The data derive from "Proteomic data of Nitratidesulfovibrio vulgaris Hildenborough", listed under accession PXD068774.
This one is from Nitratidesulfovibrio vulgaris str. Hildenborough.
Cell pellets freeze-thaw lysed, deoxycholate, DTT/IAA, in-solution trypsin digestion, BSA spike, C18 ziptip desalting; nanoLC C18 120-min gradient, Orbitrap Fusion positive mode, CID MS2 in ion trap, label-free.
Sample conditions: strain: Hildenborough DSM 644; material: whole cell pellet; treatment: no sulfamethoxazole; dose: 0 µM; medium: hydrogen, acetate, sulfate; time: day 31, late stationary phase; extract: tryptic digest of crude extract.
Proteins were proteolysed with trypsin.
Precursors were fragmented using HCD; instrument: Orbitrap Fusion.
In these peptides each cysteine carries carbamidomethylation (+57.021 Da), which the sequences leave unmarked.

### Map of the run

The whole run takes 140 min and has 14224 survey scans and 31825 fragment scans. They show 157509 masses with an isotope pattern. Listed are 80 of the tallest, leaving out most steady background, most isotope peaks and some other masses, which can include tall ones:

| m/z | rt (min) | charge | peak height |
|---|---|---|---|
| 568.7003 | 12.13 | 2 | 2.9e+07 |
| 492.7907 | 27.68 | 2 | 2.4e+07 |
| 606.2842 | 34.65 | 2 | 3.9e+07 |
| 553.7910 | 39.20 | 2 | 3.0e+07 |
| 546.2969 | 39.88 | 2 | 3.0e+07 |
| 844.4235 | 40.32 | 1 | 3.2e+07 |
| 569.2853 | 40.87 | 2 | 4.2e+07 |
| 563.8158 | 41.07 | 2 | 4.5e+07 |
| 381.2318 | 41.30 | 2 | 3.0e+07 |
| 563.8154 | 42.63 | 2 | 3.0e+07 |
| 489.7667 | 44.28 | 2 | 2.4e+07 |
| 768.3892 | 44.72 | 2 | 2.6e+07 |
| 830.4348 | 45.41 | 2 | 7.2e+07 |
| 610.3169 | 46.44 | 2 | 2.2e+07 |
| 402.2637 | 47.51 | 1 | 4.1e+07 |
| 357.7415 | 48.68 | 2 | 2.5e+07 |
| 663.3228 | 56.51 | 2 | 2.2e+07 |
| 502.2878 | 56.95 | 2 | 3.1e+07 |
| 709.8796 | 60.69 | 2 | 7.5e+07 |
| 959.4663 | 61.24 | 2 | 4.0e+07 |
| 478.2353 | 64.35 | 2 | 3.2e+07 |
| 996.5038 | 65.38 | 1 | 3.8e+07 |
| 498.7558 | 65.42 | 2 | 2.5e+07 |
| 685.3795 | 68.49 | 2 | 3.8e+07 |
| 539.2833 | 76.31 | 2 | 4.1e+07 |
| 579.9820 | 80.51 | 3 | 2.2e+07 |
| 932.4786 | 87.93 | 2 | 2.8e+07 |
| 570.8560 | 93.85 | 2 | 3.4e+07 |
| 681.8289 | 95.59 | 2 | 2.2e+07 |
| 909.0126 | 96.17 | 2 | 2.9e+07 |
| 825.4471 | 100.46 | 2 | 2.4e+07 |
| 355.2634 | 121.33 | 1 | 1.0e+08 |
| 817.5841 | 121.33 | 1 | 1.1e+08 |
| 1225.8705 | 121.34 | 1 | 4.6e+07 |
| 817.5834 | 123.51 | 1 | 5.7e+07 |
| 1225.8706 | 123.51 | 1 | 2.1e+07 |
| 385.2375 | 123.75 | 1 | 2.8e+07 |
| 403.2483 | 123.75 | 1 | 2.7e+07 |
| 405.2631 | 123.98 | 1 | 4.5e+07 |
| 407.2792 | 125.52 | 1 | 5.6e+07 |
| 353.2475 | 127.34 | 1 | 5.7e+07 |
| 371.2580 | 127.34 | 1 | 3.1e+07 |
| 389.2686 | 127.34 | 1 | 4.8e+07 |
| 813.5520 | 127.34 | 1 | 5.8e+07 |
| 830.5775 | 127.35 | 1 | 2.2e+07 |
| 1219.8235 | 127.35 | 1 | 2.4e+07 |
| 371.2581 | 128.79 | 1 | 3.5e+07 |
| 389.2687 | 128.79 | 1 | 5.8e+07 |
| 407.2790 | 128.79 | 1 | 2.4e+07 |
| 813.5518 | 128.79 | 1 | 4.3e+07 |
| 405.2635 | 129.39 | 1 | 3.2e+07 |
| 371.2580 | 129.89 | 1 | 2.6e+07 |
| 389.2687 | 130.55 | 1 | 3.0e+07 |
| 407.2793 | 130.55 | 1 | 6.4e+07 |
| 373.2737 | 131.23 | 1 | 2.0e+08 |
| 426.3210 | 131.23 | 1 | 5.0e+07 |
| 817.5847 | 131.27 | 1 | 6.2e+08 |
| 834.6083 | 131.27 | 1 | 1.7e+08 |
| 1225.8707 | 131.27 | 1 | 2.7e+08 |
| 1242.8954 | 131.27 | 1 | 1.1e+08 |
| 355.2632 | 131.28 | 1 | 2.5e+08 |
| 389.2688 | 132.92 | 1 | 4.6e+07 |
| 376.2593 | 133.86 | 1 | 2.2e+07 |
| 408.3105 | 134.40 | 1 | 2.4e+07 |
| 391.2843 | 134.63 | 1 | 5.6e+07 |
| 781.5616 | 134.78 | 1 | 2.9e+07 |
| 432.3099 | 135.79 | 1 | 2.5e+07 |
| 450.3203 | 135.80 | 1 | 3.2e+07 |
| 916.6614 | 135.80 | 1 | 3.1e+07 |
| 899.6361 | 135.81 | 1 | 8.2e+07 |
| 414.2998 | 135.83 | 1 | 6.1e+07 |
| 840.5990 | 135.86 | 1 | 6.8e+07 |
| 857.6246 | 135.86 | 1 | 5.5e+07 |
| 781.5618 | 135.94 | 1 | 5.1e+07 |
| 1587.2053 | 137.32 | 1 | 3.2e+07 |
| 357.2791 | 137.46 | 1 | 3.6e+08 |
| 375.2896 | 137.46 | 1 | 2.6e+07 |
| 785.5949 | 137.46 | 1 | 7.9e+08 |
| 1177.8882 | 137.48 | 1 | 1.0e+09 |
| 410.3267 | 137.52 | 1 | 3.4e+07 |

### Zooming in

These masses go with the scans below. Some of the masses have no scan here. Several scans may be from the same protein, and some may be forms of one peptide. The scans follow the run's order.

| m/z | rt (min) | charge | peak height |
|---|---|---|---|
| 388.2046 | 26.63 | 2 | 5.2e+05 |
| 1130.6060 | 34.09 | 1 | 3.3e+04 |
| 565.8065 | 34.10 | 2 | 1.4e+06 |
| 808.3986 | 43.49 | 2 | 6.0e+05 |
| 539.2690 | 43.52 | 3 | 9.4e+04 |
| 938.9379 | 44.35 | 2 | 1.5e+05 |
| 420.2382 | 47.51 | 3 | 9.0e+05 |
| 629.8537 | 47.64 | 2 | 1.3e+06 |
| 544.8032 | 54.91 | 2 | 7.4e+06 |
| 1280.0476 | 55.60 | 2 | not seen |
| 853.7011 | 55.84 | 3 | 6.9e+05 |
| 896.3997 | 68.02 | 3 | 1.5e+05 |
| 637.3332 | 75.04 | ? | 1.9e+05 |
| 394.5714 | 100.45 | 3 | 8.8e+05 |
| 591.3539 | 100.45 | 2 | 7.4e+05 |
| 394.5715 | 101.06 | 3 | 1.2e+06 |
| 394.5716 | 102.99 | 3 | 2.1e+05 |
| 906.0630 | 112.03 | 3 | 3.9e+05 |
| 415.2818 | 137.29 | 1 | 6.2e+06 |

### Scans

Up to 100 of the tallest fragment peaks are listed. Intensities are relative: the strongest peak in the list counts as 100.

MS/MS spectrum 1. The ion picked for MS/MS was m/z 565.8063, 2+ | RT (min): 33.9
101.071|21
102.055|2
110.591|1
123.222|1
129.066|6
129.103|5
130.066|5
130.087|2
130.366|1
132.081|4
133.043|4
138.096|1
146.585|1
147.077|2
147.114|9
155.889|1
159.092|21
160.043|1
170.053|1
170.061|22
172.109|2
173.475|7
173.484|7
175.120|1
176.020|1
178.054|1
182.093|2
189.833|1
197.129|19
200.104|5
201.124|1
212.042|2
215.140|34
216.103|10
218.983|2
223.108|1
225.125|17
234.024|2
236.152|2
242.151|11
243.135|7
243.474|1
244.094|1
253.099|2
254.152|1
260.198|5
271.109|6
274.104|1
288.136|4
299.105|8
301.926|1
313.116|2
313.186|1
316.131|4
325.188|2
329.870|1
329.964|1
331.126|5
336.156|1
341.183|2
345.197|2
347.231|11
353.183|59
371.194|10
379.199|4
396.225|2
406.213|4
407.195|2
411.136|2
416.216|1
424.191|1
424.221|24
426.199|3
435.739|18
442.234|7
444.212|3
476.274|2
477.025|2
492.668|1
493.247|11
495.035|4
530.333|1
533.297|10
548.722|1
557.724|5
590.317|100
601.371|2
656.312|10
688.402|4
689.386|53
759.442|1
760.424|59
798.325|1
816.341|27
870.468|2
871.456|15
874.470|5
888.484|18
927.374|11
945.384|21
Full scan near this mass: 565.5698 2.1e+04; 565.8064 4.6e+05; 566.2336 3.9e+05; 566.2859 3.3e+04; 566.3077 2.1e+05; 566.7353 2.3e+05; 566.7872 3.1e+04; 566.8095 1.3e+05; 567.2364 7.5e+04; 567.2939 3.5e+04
Interpretation: ELQAVGGESLK (99%)
Source protein: Heterodisulfide reductase, transmembrane subunit, putative (DVU_0850, Q72DS9)
Peaks accounted for: Q immonium (101.071); a1 (102.055); y1-H2O (129.103); y1-NH3 (130.087); y1 (147.114); int. QA-CO (172.109); int. QA (200.104); int. SL (201.124); a2 (215.140); b2-H2O (225.125); int. LQ (242.151); b2 (243.135); int. GGE (244.094); y2 (260.198); int. GES (274.104); int. LQA (313.186); int. GGES (331.126); y7^2 (345.197); y3 (347.231); b3-H2O (353.183); b3 (371.194); b4-H2O (424.221); y9-H2O^2 (435.739); b4 (442.234); y4 (476.274); y5 (533.297); y6 (590.317); y7 (689.386); y8 (760.424); y9-H2O (870.468); y9-NH3 (871.456); y9 (888.484)

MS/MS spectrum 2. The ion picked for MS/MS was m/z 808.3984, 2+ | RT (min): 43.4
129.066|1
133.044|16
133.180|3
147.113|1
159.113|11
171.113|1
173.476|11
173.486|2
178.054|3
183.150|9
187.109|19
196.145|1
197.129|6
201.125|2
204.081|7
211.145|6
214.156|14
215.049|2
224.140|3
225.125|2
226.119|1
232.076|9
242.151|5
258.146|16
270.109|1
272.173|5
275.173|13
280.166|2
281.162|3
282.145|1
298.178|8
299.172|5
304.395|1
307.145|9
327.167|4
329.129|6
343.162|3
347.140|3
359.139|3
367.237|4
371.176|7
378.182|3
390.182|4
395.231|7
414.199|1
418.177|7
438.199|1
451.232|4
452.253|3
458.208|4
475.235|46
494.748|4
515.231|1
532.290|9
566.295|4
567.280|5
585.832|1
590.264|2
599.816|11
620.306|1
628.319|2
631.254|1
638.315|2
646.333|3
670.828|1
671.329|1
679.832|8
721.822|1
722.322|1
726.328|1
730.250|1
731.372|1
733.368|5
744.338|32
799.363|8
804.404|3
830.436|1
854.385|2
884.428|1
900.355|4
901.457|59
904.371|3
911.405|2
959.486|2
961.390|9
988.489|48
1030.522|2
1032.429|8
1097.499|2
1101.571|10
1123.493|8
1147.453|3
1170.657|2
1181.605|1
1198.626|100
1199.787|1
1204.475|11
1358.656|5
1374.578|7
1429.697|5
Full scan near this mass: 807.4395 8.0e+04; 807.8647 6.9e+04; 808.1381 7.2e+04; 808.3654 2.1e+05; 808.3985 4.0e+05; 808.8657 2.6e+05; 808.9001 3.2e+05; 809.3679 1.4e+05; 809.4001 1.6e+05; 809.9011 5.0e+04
Interpretation: SVACPISPASNPYPR (99%)
Source protein: Heterodisulfide reductase, transmembrane subunit, putative (DVU_0850, Q72DS9)
Peaks accounted for: C(cam) immonium (133.044); a2 (159.113); int. VA (171.113); int. PI-CO (183.150); b2 (187.109); int. IS (201.125); int. AC-CO (204.081); int. PI (211.145); int. AC (232.076); b3 (258.146); y2 (272.173); int. PIS-H2O (280.166); int. PIS (298.178); int. ACP (329.129); int. SPAS (343.162); int. CPI (371.176); a4 (390.182); int. PISP (395.231); b4 (418.177); y8^2 (451.232); int. CPIS (458.208); y9^2 (494.748); b5 (515.231); y4 (532.290); y11^2 (599.816); b6 (628.319); y5 (646.333); y12-H2O^2 (670.828); y12-H2O^2 13C (671.329); y12^2 (679.832); y6 (733.368); y7 (804.404); y8-NH3 (884.428); y8 (901.457); y9 (988.489); y10 (1101.571); y11-NH3 (1181.605); y11 (1198.626); y12 (1358.656); y13 (1429.697)

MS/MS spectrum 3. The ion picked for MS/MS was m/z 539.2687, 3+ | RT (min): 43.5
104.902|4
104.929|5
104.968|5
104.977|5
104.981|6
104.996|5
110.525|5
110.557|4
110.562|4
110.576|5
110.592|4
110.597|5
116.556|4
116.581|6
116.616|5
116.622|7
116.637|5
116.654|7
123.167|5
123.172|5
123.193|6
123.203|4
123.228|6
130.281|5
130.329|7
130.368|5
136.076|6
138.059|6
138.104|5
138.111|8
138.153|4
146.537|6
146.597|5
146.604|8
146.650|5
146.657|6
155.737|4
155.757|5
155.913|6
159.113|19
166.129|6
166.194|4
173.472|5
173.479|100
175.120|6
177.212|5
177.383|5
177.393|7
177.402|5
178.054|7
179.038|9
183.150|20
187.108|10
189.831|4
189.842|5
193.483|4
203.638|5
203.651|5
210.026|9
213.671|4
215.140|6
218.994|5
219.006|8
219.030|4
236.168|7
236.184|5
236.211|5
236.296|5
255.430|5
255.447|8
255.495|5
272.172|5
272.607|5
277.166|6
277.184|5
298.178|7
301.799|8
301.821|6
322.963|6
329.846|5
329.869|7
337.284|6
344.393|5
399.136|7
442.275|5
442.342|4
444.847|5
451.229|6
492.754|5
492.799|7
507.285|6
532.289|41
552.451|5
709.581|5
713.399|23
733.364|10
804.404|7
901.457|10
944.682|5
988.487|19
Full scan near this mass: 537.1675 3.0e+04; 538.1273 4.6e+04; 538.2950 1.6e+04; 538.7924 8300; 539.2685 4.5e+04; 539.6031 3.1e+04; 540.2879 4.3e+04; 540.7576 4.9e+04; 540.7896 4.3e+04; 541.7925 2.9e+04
Same neutral mass as scan 2, at another charge and at about the same time. Recurring here: scan 2's b2, y2, y4, y6, y7, y8, y8^2 and y9.
Interpretation: SVACPISPASNPYPR (99%)
Source protein: Heterodisulfide reductase, transmembrane subunit, putative (DVU_0850, Q72DS9)
Peaks accounted for: Y immonium (136.076); a2 (159.113); y1 (175.120); b2 (187.108); y2 (272.172); y8^2 (451.229); y4 (532.289); y6 (733.364); y7 (804.404); y8 (901.457); y9 (988.487)

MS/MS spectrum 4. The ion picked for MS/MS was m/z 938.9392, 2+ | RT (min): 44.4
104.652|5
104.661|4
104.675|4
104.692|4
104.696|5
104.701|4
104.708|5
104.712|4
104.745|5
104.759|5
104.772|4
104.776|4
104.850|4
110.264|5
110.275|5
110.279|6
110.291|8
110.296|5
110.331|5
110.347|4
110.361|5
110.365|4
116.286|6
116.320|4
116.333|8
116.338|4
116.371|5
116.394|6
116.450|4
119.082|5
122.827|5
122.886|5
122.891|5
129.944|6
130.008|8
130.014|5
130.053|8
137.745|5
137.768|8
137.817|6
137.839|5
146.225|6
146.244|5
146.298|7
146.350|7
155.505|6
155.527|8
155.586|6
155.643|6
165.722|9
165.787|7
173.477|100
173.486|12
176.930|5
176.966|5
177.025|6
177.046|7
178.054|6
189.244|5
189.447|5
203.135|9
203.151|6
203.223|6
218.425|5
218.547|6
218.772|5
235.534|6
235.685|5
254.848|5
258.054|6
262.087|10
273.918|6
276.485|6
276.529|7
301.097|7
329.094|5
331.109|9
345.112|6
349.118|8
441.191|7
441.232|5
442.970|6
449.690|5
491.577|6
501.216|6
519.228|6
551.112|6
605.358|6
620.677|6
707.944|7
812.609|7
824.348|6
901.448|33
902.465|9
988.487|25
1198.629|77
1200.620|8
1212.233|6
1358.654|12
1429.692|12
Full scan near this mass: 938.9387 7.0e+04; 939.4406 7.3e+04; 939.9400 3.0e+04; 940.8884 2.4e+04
Relative to scan 2, this peptide measures about 261.08 Da heavier. The peaks in common include that scan's y8, y9, y11, y12 and y13. Moved by the same mass: that scan's b3 to 519.228 (b5 here).
Interpretation: TCSVACPISPASNPYPR (90%)
Source protein: Heterodisulfide reductase, transmembrane subunit, putative (DVU_0850, Q72DS9)
Peaks accounted for: b2 (262.087); b3-H2O (331.109); b3 (349.118); b5-H2O (501.216); b5 (519.228); y8 (901.448); y9 (988.487); y11 (1198.629); y12 (1358.654); y13 (1429.692)

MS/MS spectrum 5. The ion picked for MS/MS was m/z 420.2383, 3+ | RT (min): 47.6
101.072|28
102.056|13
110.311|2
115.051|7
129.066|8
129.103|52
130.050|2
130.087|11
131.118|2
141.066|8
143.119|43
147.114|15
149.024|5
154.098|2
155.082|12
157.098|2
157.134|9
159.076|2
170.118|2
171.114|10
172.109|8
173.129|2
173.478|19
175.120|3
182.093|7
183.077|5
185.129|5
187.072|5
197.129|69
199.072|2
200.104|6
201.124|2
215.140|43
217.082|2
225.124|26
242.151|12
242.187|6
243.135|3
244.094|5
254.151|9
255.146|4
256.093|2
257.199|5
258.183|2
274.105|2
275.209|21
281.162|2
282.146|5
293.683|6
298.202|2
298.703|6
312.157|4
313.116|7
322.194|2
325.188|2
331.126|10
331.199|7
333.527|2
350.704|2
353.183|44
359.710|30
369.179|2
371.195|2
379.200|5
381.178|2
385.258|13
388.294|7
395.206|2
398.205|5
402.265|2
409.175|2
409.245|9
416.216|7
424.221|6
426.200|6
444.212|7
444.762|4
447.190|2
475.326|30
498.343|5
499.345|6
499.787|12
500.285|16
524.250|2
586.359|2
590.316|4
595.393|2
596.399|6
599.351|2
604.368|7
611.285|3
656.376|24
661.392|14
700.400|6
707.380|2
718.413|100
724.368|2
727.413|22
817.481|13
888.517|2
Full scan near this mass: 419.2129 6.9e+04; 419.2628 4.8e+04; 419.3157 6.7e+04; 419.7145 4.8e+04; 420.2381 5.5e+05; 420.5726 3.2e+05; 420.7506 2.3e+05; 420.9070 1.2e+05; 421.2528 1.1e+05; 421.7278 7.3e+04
Relative to scan 1, the neutral mass is about 128.10 Da heavier. Shared peaks include that scan's b2, b3 and y1. Moved by the same mass: that scan's y2 to 388.294 (y3 here), y3 to 475.326 (y4 here), y4 to 604.368 (y5 here), y5 to 661.392 (y6 here), y6 to 718.413 (y7 here).
Interpretation: ELQAVGGESLKK (99%)
Source protein: Heterodisulfide reductase, transmembrane subunit, putative (DVU_0850, Q72DS9)
Peaks accounted for: Q immonium (101.072); a1 (102.056); int. GG (115.051); y1-H2O (129.103); y1-NH3 (130.087); int. AV-CO (143.119); y1 (147.114); int. VG (157.098); int. GE-CO (159.076); int. AV (171.114); int. QA-CO (172.109); int. SL-CO (173.129); int. GE (187.072); int. ES-H2O (199.072); int. QA (200.104); int. SL (201.124); a2 (215.140); int. ES (217.082); b2-H2O (225.124); int. LK (242.187); b2 (243.135); int. GGE (244.094); int. GES-H2O (256.093); y2-H2O (257.199); y2-NH3 (258.183); int. GES (274.105); y2 (275.209); y5-H2O^2 (293.683); y6-H2O^2 (322.194); int. GGES (331.126); y6^2 (331.199); y7-H2O^2 (350.704); b3-H2O (353.183); y7^2 (359.710); b3 (371.195); y3 (388.294); y8^2 (409.245); b4-H2O (424.221); y9^2 (444.762); y4 (475.326); y10-H2O^2 (499.787); y10-NH3^2 (500.285); y5-H2O (586.359); y5 (604.368); y6 (661.392); y7-H2O (700.400); y7 (718.413); y8 (817.481); y9 (888.517)
Probably co-isolated: IAGVDLPR [z=2] - y1 (175.120); b2 (185.129); b3 (242.151); y3 (385.258); y5 (599.351); y6 (656.376); y7 (727.413)

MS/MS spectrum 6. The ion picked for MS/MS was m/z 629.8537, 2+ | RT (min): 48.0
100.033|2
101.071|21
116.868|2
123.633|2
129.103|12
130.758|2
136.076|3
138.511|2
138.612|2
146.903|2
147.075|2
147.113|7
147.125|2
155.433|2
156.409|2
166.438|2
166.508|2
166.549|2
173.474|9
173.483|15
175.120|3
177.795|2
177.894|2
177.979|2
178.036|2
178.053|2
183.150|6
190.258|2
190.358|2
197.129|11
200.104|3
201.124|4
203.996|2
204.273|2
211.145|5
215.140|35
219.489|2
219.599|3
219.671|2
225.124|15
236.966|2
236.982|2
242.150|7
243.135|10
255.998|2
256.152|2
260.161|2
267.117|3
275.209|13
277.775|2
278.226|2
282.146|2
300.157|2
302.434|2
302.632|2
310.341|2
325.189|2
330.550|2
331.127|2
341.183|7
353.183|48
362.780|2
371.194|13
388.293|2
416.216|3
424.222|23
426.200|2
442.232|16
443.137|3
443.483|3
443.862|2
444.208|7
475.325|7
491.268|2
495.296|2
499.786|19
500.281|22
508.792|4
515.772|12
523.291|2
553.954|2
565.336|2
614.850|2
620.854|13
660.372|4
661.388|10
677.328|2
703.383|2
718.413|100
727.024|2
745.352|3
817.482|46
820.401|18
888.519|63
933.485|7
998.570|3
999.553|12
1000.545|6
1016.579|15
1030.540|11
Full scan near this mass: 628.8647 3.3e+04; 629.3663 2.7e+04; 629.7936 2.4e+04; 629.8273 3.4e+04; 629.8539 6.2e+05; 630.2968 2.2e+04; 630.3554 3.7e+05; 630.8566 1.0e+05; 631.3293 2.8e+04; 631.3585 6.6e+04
Same neutral mass as scan 5, at another charge and at about the same time. The peaks in common include that scan's y1, y2, y3, y4, y6, y7, y8 and y9.
Interpretation: ELQAVGGESLKK (99%)
Source protein: Heterodisulfide reductase, transmembrane subunit, putative (DVU_0850, Q72DS9)
Peaks accounted for: Q immonium (101.071); y1-H2O (129.103); y1 (147.113); int. QA (200.104); int. SL (201.124); a2 (215.140); b2-H2O (225.124); int. LQ (242.150); b2 (243.135); y2 (275.209); int. GGES (331.127); b3-H2O (353.183); b3 (371.194); y3 (388.293); b4-H2O (424.222); b4 (442.232); y4 (475.325); y10-H2O^2 (499.786); y10-NH3^2 (500.281); y10^2 (508.792); b5-H2O (523.291); y11^2 (565.336); prec-H2O^2 (620.854); y6 (661.388); y7 (718.413); y8 (817.482); y9 (888.519); y10-H2O (998.570); y10-NH3 (999.553); y10 (1016.579)

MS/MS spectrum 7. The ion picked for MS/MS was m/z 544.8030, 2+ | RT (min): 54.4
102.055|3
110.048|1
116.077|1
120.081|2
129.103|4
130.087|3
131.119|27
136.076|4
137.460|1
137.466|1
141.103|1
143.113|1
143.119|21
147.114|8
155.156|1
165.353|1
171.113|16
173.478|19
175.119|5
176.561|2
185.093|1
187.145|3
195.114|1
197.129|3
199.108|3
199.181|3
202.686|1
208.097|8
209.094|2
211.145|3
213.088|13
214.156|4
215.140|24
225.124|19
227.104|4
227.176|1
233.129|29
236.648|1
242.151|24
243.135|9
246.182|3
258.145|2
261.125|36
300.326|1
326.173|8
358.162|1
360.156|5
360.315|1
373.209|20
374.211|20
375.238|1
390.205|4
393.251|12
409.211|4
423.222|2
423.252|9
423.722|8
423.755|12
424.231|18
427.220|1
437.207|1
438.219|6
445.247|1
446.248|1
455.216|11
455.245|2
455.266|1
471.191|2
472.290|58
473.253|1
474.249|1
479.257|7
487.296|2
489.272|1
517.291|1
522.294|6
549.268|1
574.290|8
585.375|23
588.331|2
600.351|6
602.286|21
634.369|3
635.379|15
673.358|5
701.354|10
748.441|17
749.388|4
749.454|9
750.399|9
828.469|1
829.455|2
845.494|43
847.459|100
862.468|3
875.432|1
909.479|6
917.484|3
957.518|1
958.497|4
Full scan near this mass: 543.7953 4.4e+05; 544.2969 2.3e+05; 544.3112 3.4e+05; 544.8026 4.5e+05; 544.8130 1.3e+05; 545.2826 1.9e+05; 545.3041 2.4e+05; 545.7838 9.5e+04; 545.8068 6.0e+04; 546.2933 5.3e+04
Interpretation: IQPDLEFVK (99%)
Source protein: Heterodisulfide reductase, transmembrane subunit, putative (DVU_0850, Q72DS9)
Peaks accounted for: E immonium (102.055); F immonium (120.081); y1-H2O (129.103); y1-NH3 (130.087); y1 (147.114); a2 (214.156); b2-NH3 (225.124); b2 (242.151); y2 (246.182); int. PDL (326.173); int. DLE (358.162); int. LEF (390.205); y3 (393.251); y7^2 (424.231); b4-NH3 (437.207); int. PDLE (455.216); y8-H2O^2 (479.257); int. LEFV (489.272); y4 (522.294); int. PDLEF (602.286); y5 (635.379); int. PDLEFV (701.354); y6 (750.399); y7-H2O (829.455); y7 (847.459); y8-NH3 (958.497)
Probably co-isolated: LEPYLPISR [z=2] - y1 (175.119); b2 (243.135); y3 (375.238); y4 (472.290); y5 (585.375); y6 (748.441); y7 (845.494)

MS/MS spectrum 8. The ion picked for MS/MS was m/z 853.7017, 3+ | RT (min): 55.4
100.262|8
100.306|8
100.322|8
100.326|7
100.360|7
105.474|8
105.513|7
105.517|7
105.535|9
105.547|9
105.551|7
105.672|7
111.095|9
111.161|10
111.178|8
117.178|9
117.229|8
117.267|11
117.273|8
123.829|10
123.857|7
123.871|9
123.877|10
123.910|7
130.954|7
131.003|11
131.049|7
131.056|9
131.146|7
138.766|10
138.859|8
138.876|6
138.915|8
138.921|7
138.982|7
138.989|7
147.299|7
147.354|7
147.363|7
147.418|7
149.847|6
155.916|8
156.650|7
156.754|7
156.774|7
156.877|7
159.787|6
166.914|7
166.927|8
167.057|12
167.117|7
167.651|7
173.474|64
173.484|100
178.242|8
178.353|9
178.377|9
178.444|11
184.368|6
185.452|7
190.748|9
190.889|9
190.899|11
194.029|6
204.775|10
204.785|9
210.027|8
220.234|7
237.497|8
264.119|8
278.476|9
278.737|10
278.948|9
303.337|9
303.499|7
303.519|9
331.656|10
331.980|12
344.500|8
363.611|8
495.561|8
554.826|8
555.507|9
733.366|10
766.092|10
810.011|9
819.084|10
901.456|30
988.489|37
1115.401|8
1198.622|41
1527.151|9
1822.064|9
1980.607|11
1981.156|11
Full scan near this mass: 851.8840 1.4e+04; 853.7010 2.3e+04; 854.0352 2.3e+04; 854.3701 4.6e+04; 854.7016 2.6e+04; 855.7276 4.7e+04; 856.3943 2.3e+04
Against scan 4, the neutral mass is about 682.22 Da heavier. The peaks in common include that scan's y8, y9 and y11.
Interpretation: CYQCATCSVACPISPASNPYPR (60%)
Source protein: Heterodisulfide reductase, transmembrane subunit, putative (DVU_0850, Q72DS9), if the peptide is right
Peaks accounted for: y6 (733.366); y8 (901.456); y9 (988.489); y11 (1198.622)

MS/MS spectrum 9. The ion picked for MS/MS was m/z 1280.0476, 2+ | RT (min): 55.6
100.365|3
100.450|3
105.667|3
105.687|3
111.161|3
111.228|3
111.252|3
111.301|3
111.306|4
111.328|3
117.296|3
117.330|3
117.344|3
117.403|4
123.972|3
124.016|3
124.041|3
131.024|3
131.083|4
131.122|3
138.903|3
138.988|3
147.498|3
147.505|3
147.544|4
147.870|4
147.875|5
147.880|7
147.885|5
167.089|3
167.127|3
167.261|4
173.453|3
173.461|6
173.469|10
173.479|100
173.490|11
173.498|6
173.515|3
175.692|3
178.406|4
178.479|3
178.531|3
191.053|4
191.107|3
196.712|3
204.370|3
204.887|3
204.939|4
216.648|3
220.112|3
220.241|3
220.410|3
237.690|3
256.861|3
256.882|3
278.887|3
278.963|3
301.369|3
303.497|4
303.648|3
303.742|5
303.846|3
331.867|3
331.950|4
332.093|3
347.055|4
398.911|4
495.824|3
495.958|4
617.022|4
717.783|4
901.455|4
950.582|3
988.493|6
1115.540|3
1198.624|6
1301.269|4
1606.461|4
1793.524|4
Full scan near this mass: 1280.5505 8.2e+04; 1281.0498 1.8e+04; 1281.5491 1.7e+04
Compared with scan 4, the neutral mass is about 682.22 Da heavier. Recurring here: that scan's y8, y9 and y11.
Interpretation: CYQCATCSVACPISPASNPYPR (60%)
Source protein: Heterodisulfide reductase, transmembrane subunit, putative (DVU_0850, Q72DS9), if the peptide is right
Peaks accounted for: y8 (901.455); y9 (988.493); y11 (1198.624)

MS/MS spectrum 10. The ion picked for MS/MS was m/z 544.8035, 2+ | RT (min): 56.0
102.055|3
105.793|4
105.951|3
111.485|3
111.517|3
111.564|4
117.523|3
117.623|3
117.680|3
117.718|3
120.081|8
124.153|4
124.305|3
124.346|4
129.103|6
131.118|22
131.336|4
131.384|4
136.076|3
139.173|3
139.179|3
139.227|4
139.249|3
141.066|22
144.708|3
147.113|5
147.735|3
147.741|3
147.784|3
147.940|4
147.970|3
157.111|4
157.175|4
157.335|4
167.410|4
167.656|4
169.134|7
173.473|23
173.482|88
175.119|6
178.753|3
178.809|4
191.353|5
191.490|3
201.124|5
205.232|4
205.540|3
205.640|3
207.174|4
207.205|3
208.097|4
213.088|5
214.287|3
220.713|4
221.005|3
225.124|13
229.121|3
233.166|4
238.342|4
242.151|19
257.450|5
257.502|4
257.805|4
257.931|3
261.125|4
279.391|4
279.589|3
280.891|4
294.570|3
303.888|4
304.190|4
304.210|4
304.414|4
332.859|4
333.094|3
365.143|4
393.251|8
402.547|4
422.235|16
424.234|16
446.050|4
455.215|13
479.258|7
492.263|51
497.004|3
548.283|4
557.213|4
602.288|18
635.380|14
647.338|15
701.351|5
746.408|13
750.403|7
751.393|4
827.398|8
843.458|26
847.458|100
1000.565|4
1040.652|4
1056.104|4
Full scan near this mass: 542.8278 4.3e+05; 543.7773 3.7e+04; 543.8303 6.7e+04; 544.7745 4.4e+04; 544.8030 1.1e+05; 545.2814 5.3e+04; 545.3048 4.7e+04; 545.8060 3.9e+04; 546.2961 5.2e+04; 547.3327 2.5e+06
The same precursor as scan 7, but 2 min later. Shared peaks include that scan's b2, y1, y3, y5, y6, y7 and y7^2.
Interpretation: IQPDLEFVK (98%)
Source protein: Heterodisulfide reductase, transmembrane subunit, putative (DVU_0850, Q72DS9)
Peaks accounted for: E immonium (102.055); F immonium (120.081); y1-H2O (129.103); y1 (147.113); b2-NH3 (225.124); b2 (242.151); y3 (393.251); y7^2 (424.234); int. PDLE (455.215); y8-H2O^2 (479.258); int. PDLEF (602.288); y5 (635.380); int. PDLEFV (701.351); y6 (750.403); y7 (847.458)

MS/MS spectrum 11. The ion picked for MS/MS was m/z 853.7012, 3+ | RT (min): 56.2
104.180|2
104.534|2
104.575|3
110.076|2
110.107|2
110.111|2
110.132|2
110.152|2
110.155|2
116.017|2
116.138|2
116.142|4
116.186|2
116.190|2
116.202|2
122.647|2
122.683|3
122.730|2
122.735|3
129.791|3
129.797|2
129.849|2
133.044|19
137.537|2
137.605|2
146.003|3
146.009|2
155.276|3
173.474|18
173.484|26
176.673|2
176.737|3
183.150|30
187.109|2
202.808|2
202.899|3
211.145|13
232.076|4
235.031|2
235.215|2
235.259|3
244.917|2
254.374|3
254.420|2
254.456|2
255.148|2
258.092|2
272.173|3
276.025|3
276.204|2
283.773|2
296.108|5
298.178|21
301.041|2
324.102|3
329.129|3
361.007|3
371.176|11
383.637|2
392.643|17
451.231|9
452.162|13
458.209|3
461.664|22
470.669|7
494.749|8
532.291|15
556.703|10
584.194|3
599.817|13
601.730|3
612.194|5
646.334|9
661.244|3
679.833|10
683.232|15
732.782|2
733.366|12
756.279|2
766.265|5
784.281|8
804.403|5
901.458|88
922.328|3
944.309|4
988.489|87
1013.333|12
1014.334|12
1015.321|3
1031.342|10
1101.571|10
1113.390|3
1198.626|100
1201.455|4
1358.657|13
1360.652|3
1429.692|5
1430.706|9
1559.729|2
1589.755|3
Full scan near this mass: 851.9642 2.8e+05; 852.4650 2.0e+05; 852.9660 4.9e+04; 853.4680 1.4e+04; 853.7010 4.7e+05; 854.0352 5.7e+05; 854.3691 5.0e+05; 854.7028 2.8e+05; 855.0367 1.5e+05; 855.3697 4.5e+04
Relative to scan 4, the neutral mass is about 682.22 Da heavier. Shared peaks include that scan's y8, y9, y11, y12 and y13. Shifted by that mass: scan 4's b2 to 944.309 (b7 here), b3 to 1031.342 (b8 here), b5 to 1201.455 (b10 here).
Interpretation: CYQCATCSVACPISPASNPYPR (99%)
Source protein: Heterodisulfide reductase, transmembrane subunit, putative (DVU_0850, Q72DS9)
Peaks accounted for: a1 (133.044); int. PI-CO (183.150); int. SV (187.109); int. PI (211.145); int. CA (232.076); y2-NH3 (255.148); int. CP (258.092); y2 (272.173); a2 (296.108); int. PIS (298.178); b2 (324.102); int. ACP (329.129); int. CPI (371.176); y8^2 (451.231); b3 (452.162); int. CPIS (458.209); y9^2 (494.749); y4 (532.291); y11^2 (599.817); b4 (612.194); y5 (646.334); y12^2 (679.833); b5 (683.232); y6 (733.366); a6 (756.279); b6-H2O (766.265); b6 (784.281); y7 (804.403); y8 (901.458); b7 (944.309); y9 (988.489); b8-H2O (1013.333); b8-H2O 13C (1014.334); b8 (1031.342); y10 (1101.571); b9-NH3 (1113.390); y11 (1198.626); b10 (1201.455); y12 (1358.657); y13 (1429.692)

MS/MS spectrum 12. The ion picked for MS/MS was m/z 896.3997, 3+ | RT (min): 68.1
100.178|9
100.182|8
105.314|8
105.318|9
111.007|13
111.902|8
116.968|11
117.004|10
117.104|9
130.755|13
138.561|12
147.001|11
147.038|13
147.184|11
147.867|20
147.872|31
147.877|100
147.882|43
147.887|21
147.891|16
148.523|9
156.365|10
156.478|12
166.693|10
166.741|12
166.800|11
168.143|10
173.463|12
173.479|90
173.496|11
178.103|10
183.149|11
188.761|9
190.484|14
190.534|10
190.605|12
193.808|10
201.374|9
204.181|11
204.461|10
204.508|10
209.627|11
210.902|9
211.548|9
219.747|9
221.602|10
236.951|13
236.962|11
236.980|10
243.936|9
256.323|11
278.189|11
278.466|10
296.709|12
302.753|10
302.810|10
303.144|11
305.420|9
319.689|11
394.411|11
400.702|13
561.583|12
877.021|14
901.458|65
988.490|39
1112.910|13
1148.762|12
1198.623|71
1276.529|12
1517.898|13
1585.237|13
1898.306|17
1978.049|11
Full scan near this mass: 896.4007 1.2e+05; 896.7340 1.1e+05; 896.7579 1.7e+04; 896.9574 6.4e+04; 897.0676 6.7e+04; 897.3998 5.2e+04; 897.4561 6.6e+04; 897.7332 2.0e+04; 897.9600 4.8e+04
Relative to scan 11, the neutral mass is about 128.10 Da heavier. Shared peaks include scan 11's y8, y9 and y11.
Interpretation: KCYQCATCSVACPISPASNPYPR (60%)
Source protein: Heterodisulfide reductase, transmembrane subunit, putative (DVU_0850, Q72DS9), if the peptide is right
Peaks accounted for: y8 (901.458); y9 (988.490); y11 (1198.623)

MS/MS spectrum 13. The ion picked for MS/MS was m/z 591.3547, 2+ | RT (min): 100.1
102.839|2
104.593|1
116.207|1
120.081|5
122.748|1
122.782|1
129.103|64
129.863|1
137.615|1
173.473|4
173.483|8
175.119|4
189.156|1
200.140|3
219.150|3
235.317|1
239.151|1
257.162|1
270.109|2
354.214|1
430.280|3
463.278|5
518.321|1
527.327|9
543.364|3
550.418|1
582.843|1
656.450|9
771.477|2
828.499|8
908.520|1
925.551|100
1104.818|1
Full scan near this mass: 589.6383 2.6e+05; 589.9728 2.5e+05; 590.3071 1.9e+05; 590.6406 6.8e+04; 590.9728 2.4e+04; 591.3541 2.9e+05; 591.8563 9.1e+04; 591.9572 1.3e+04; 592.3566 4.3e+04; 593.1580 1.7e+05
Interpretation: GAKPGDLLAALR (99%)
Source protein: Heterodisulfide reductase, transmembrane subunit, putative (DVU_0850, Q72DS9)
Peaks accounted for: y1 (175.119); int. AK (200.140); b3-H2O (239.151); b3 (257.162); int. PGD (270.109); b4 (354.214); y4 (430.280); y9^2 (463.278); y10-H2O^2 (518.321); y10^2 (527.327); y5 (543.364); prec-NH3^2 (582.843); y6 (656.450); y7 (771.477); y8 (828.499); y9-NH3 (908.520); y9 (925.551)

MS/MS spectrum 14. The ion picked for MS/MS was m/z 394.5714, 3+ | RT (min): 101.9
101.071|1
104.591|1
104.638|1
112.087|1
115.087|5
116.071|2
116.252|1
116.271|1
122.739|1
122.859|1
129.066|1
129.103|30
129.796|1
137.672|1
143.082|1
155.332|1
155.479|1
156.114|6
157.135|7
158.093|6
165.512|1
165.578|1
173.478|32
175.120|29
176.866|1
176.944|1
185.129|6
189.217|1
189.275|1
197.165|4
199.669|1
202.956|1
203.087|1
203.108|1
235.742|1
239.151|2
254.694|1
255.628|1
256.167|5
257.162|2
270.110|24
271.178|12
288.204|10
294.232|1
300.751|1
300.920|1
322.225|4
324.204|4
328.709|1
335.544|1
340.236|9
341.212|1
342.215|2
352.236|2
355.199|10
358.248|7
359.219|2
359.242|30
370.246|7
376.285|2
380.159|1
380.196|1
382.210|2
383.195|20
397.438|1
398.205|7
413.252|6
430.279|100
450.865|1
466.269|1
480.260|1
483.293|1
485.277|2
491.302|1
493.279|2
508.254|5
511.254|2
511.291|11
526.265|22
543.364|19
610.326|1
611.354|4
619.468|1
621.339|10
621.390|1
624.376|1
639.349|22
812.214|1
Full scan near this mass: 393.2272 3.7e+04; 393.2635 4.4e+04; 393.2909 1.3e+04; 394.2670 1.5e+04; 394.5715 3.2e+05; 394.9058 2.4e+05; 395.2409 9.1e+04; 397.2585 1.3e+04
The same neutral mass as scan 13, at another charge, but 2 min later. Recurring here: scan 13's b3, y1, y4 and y5.
Interpretation: GAKPGDLLAALR (99%)
Source protein: Heterodisulfide reductase, transmembrane subunit, putative (DVU_0850, Q72DS9)
Peaks accounted for: a2 (101.071); R-NH3 immonium (112.087); int. AA-CO (115.087); b2 (129.066); int. AA (143.082); int. LA-CO (157.135); y1-NH3 (158.093); y1 (175.120); int. LA (185.129); b3-H2O (239.151); int. LAA (256.167); b3 (257.162); int. PGD (270.110); y2-NH3 (271.178); y2 (288.204); y3-NH3 (342.215); y3 (359.242); int. PGDL (383.195); int. KPGD (398.205); y4-NH3 (413.252); y4 (430.279); b6-H2O (508.254); b6 (526.265); y5 (543.364); a7 (611.354); b7-H2O (621.339); b7 (639.349)

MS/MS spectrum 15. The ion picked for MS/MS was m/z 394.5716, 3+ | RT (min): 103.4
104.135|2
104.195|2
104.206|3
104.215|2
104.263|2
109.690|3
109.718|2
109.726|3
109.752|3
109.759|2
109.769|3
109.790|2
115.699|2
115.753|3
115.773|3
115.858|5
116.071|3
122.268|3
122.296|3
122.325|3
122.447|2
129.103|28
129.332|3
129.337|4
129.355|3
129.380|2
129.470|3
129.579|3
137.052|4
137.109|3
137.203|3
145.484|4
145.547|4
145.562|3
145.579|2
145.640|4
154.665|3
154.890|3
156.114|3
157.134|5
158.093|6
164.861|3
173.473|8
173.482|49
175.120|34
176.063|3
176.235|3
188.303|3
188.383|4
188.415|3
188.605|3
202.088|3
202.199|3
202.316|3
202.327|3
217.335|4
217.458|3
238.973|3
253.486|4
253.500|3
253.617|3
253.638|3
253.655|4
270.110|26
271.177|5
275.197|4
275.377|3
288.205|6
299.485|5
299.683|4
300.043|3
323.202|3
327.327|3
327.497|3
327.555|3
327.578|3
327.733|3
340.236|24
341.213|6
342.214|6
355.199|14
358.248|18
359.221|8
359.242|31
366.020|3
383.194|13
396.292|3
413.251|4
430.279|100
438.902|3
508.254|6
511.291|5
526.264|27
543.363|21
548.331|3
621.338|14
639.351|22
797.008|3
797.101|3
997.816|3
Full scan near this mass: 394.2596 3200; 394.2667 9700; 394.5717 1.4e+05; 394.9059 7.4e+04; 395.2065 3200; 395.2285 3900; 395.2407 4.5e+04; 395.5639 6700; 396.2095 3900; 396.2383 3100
The same precursor as scan 14, but 2 min later. The peaks in common include scan 14's b6, b7, y1, y2, y3, y4 and y5.
Interpretation: GAKPGDLLAALR (99%)
Source protein: Heterodisulfide reductase, transmembrane subunit, putative (DVU_0850, Q72DS9)
Peaks accounted for: y1-NH3 (158.093); y1 (175.120); int. PGD (270.110); y2-NH3 (271.177); y2 (288.205); y3-NH3 (342.214); y3 (359.242); int. PGDL (383.194); y4-NH3 (413.251); y4 (430.279); b6-H2O (508.254); b6 (526.264); y5 (543.363); b7-H2O (621.338); b7 (639.351)

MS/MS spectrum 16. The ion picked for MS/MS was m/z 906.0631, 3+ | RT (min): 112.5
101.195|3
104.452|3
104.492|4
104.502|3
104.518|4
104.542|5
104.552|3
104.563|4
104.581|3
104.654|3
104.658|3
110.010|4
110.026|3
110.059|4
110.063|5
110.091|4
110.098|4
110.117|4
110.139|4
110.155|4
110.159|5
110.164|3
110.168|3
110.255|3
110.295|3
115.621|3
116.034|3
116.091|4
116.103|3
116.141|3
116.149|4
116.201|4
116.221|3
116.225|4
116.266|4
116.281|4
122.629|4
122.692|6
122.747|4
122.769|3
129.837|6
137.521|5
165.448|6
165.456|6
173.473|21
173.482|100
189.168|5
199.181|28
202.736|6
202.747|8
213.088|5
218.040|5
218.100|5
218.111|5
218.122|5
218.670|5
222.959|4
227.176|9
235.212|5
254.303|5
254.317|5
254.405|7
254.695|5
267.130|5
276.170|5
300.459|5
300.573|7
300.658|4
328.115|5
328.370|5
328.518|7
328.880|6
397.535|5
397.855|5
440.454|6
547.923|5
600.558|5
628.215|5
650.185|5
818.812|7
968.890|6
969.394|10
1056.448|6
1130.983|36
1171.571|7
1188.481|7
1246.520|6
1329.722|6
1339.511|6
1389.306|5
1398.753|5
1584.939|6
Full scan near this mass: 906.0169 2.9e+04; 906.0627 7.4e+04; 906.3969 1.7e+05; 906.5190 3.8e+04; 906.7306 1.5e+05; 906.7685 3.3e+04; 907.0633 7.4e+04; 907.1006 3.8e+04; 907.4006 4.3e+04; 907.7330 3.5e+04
Interpretation: LLNDPDIWLCHNCGTCSDLCPR (60%)
Source protein: Heterodisulfide reductase, transmembrane subunit, putative (DVU_0850, Q72DS9), if the peptide is right
Peaks accounted for: a2 (199.181); b2 (227.176); y13^2 (818.812); y18^2 (1130.983); y19^2 (1188.481); y11 (1339.511)

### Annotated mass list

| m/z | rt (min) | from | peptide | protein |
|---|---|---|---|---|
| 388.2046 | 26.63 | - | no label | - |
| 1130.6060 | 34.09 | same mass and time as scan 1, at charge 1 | ELQAVGGESLK | Heterodisulfide reductase, transmembrane subunit, putative (Q72DS9) |
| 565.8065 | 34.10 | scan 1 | ELQAVGGESLK | Heterodisulfide reductase, transmembrane subunit, putative (Q72DS9) |
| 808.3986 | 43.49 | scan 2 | SVACPISPASNPYPR | Heterodisulfide reductase, transmembrane subunit, putative (Q72DS9) |
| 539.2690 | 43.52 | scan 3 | SVACPISPASNPYPR | Heterodisulfide reductase, transmembrane subunit, putative (Q72DS9) |
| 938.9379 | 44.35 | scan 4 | TCSVACPISPASNPYPR | Heterodisulfide reductase, transmembrane subunit, putative (Q72DS9) |
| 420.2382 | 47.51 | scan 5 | ELQAVGGESLKK | Heterodisulfide reductase, transmembrane subunit, putative (Q72DS9) |
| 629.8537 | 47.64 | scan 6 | ELQAVGGESLKK | Heterodisulfide reductase, transmembrane subunit, putative (Q72DS9) |
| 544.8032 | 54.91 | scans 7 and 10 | IQPDLEFVK | Heterodisulfide reductase, transmembrane subunit, putative (Q72DS9) |
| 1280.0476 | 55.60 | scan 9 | CYQCATCSVACPISPASNPYPR (uncertain) | Heterodisulfide reductase, transmembrane subunit, putative (Q72DS9), if the peptide is right |
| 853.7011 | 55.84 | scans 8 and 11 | CYQCATCSVACPISPASNPYPR | Heterodisulfide reductase, transmembrane subunit, putative (Q72DS9) |
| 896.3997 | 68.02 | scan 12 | KCYQCATCSVACPISPASNPYPR (uncertain) | Heterodisulfide reductase, transmembrane subunit, putative (Q72DS9), if the peptide is right |
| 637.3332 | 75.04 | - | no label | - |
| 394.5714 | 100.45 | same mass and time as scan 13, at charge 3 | GAKPGDLLAALR | Heterodisulfide reductase, transmembrane subunit, putative (Q72DS9) |
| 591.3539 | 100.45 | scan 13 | GAKPGDLLAALR | Heterodisulfide reductase, transmembrane subunit, putative (Q72DS9) |
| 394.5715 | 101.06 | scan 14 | GAKPGDLLAALR | Heterodisulfide reductase, transmembrane subunit, putative (Q72DS9) |
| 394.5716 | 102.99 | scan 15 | GAKPGDLLAALR | Heterodisulfide reductase, transmembrane subunit, putative (Q72DS9) |
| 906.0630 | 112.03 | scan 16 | LLNDPDIWLCHNCGTCSDLCPR (uncertain) | Heterodisulfide reductase, transmembrane subunit, putative (Q72DS9), if the peptide is right |
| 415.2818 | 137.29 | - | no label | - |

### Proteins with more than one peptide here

- Scans 1, 2, 3, 4, 5, 6, 7, 10, 11, 13, 14 and 15: 7 peptides of Heterodisulfide reductase, transmembrane subunit, putative (DVU_0850, Q72DS9). These scans cover residues 7-49 and 85-96 of its 384 residues. Scans 8, 9, 12 and 16 may belong here too.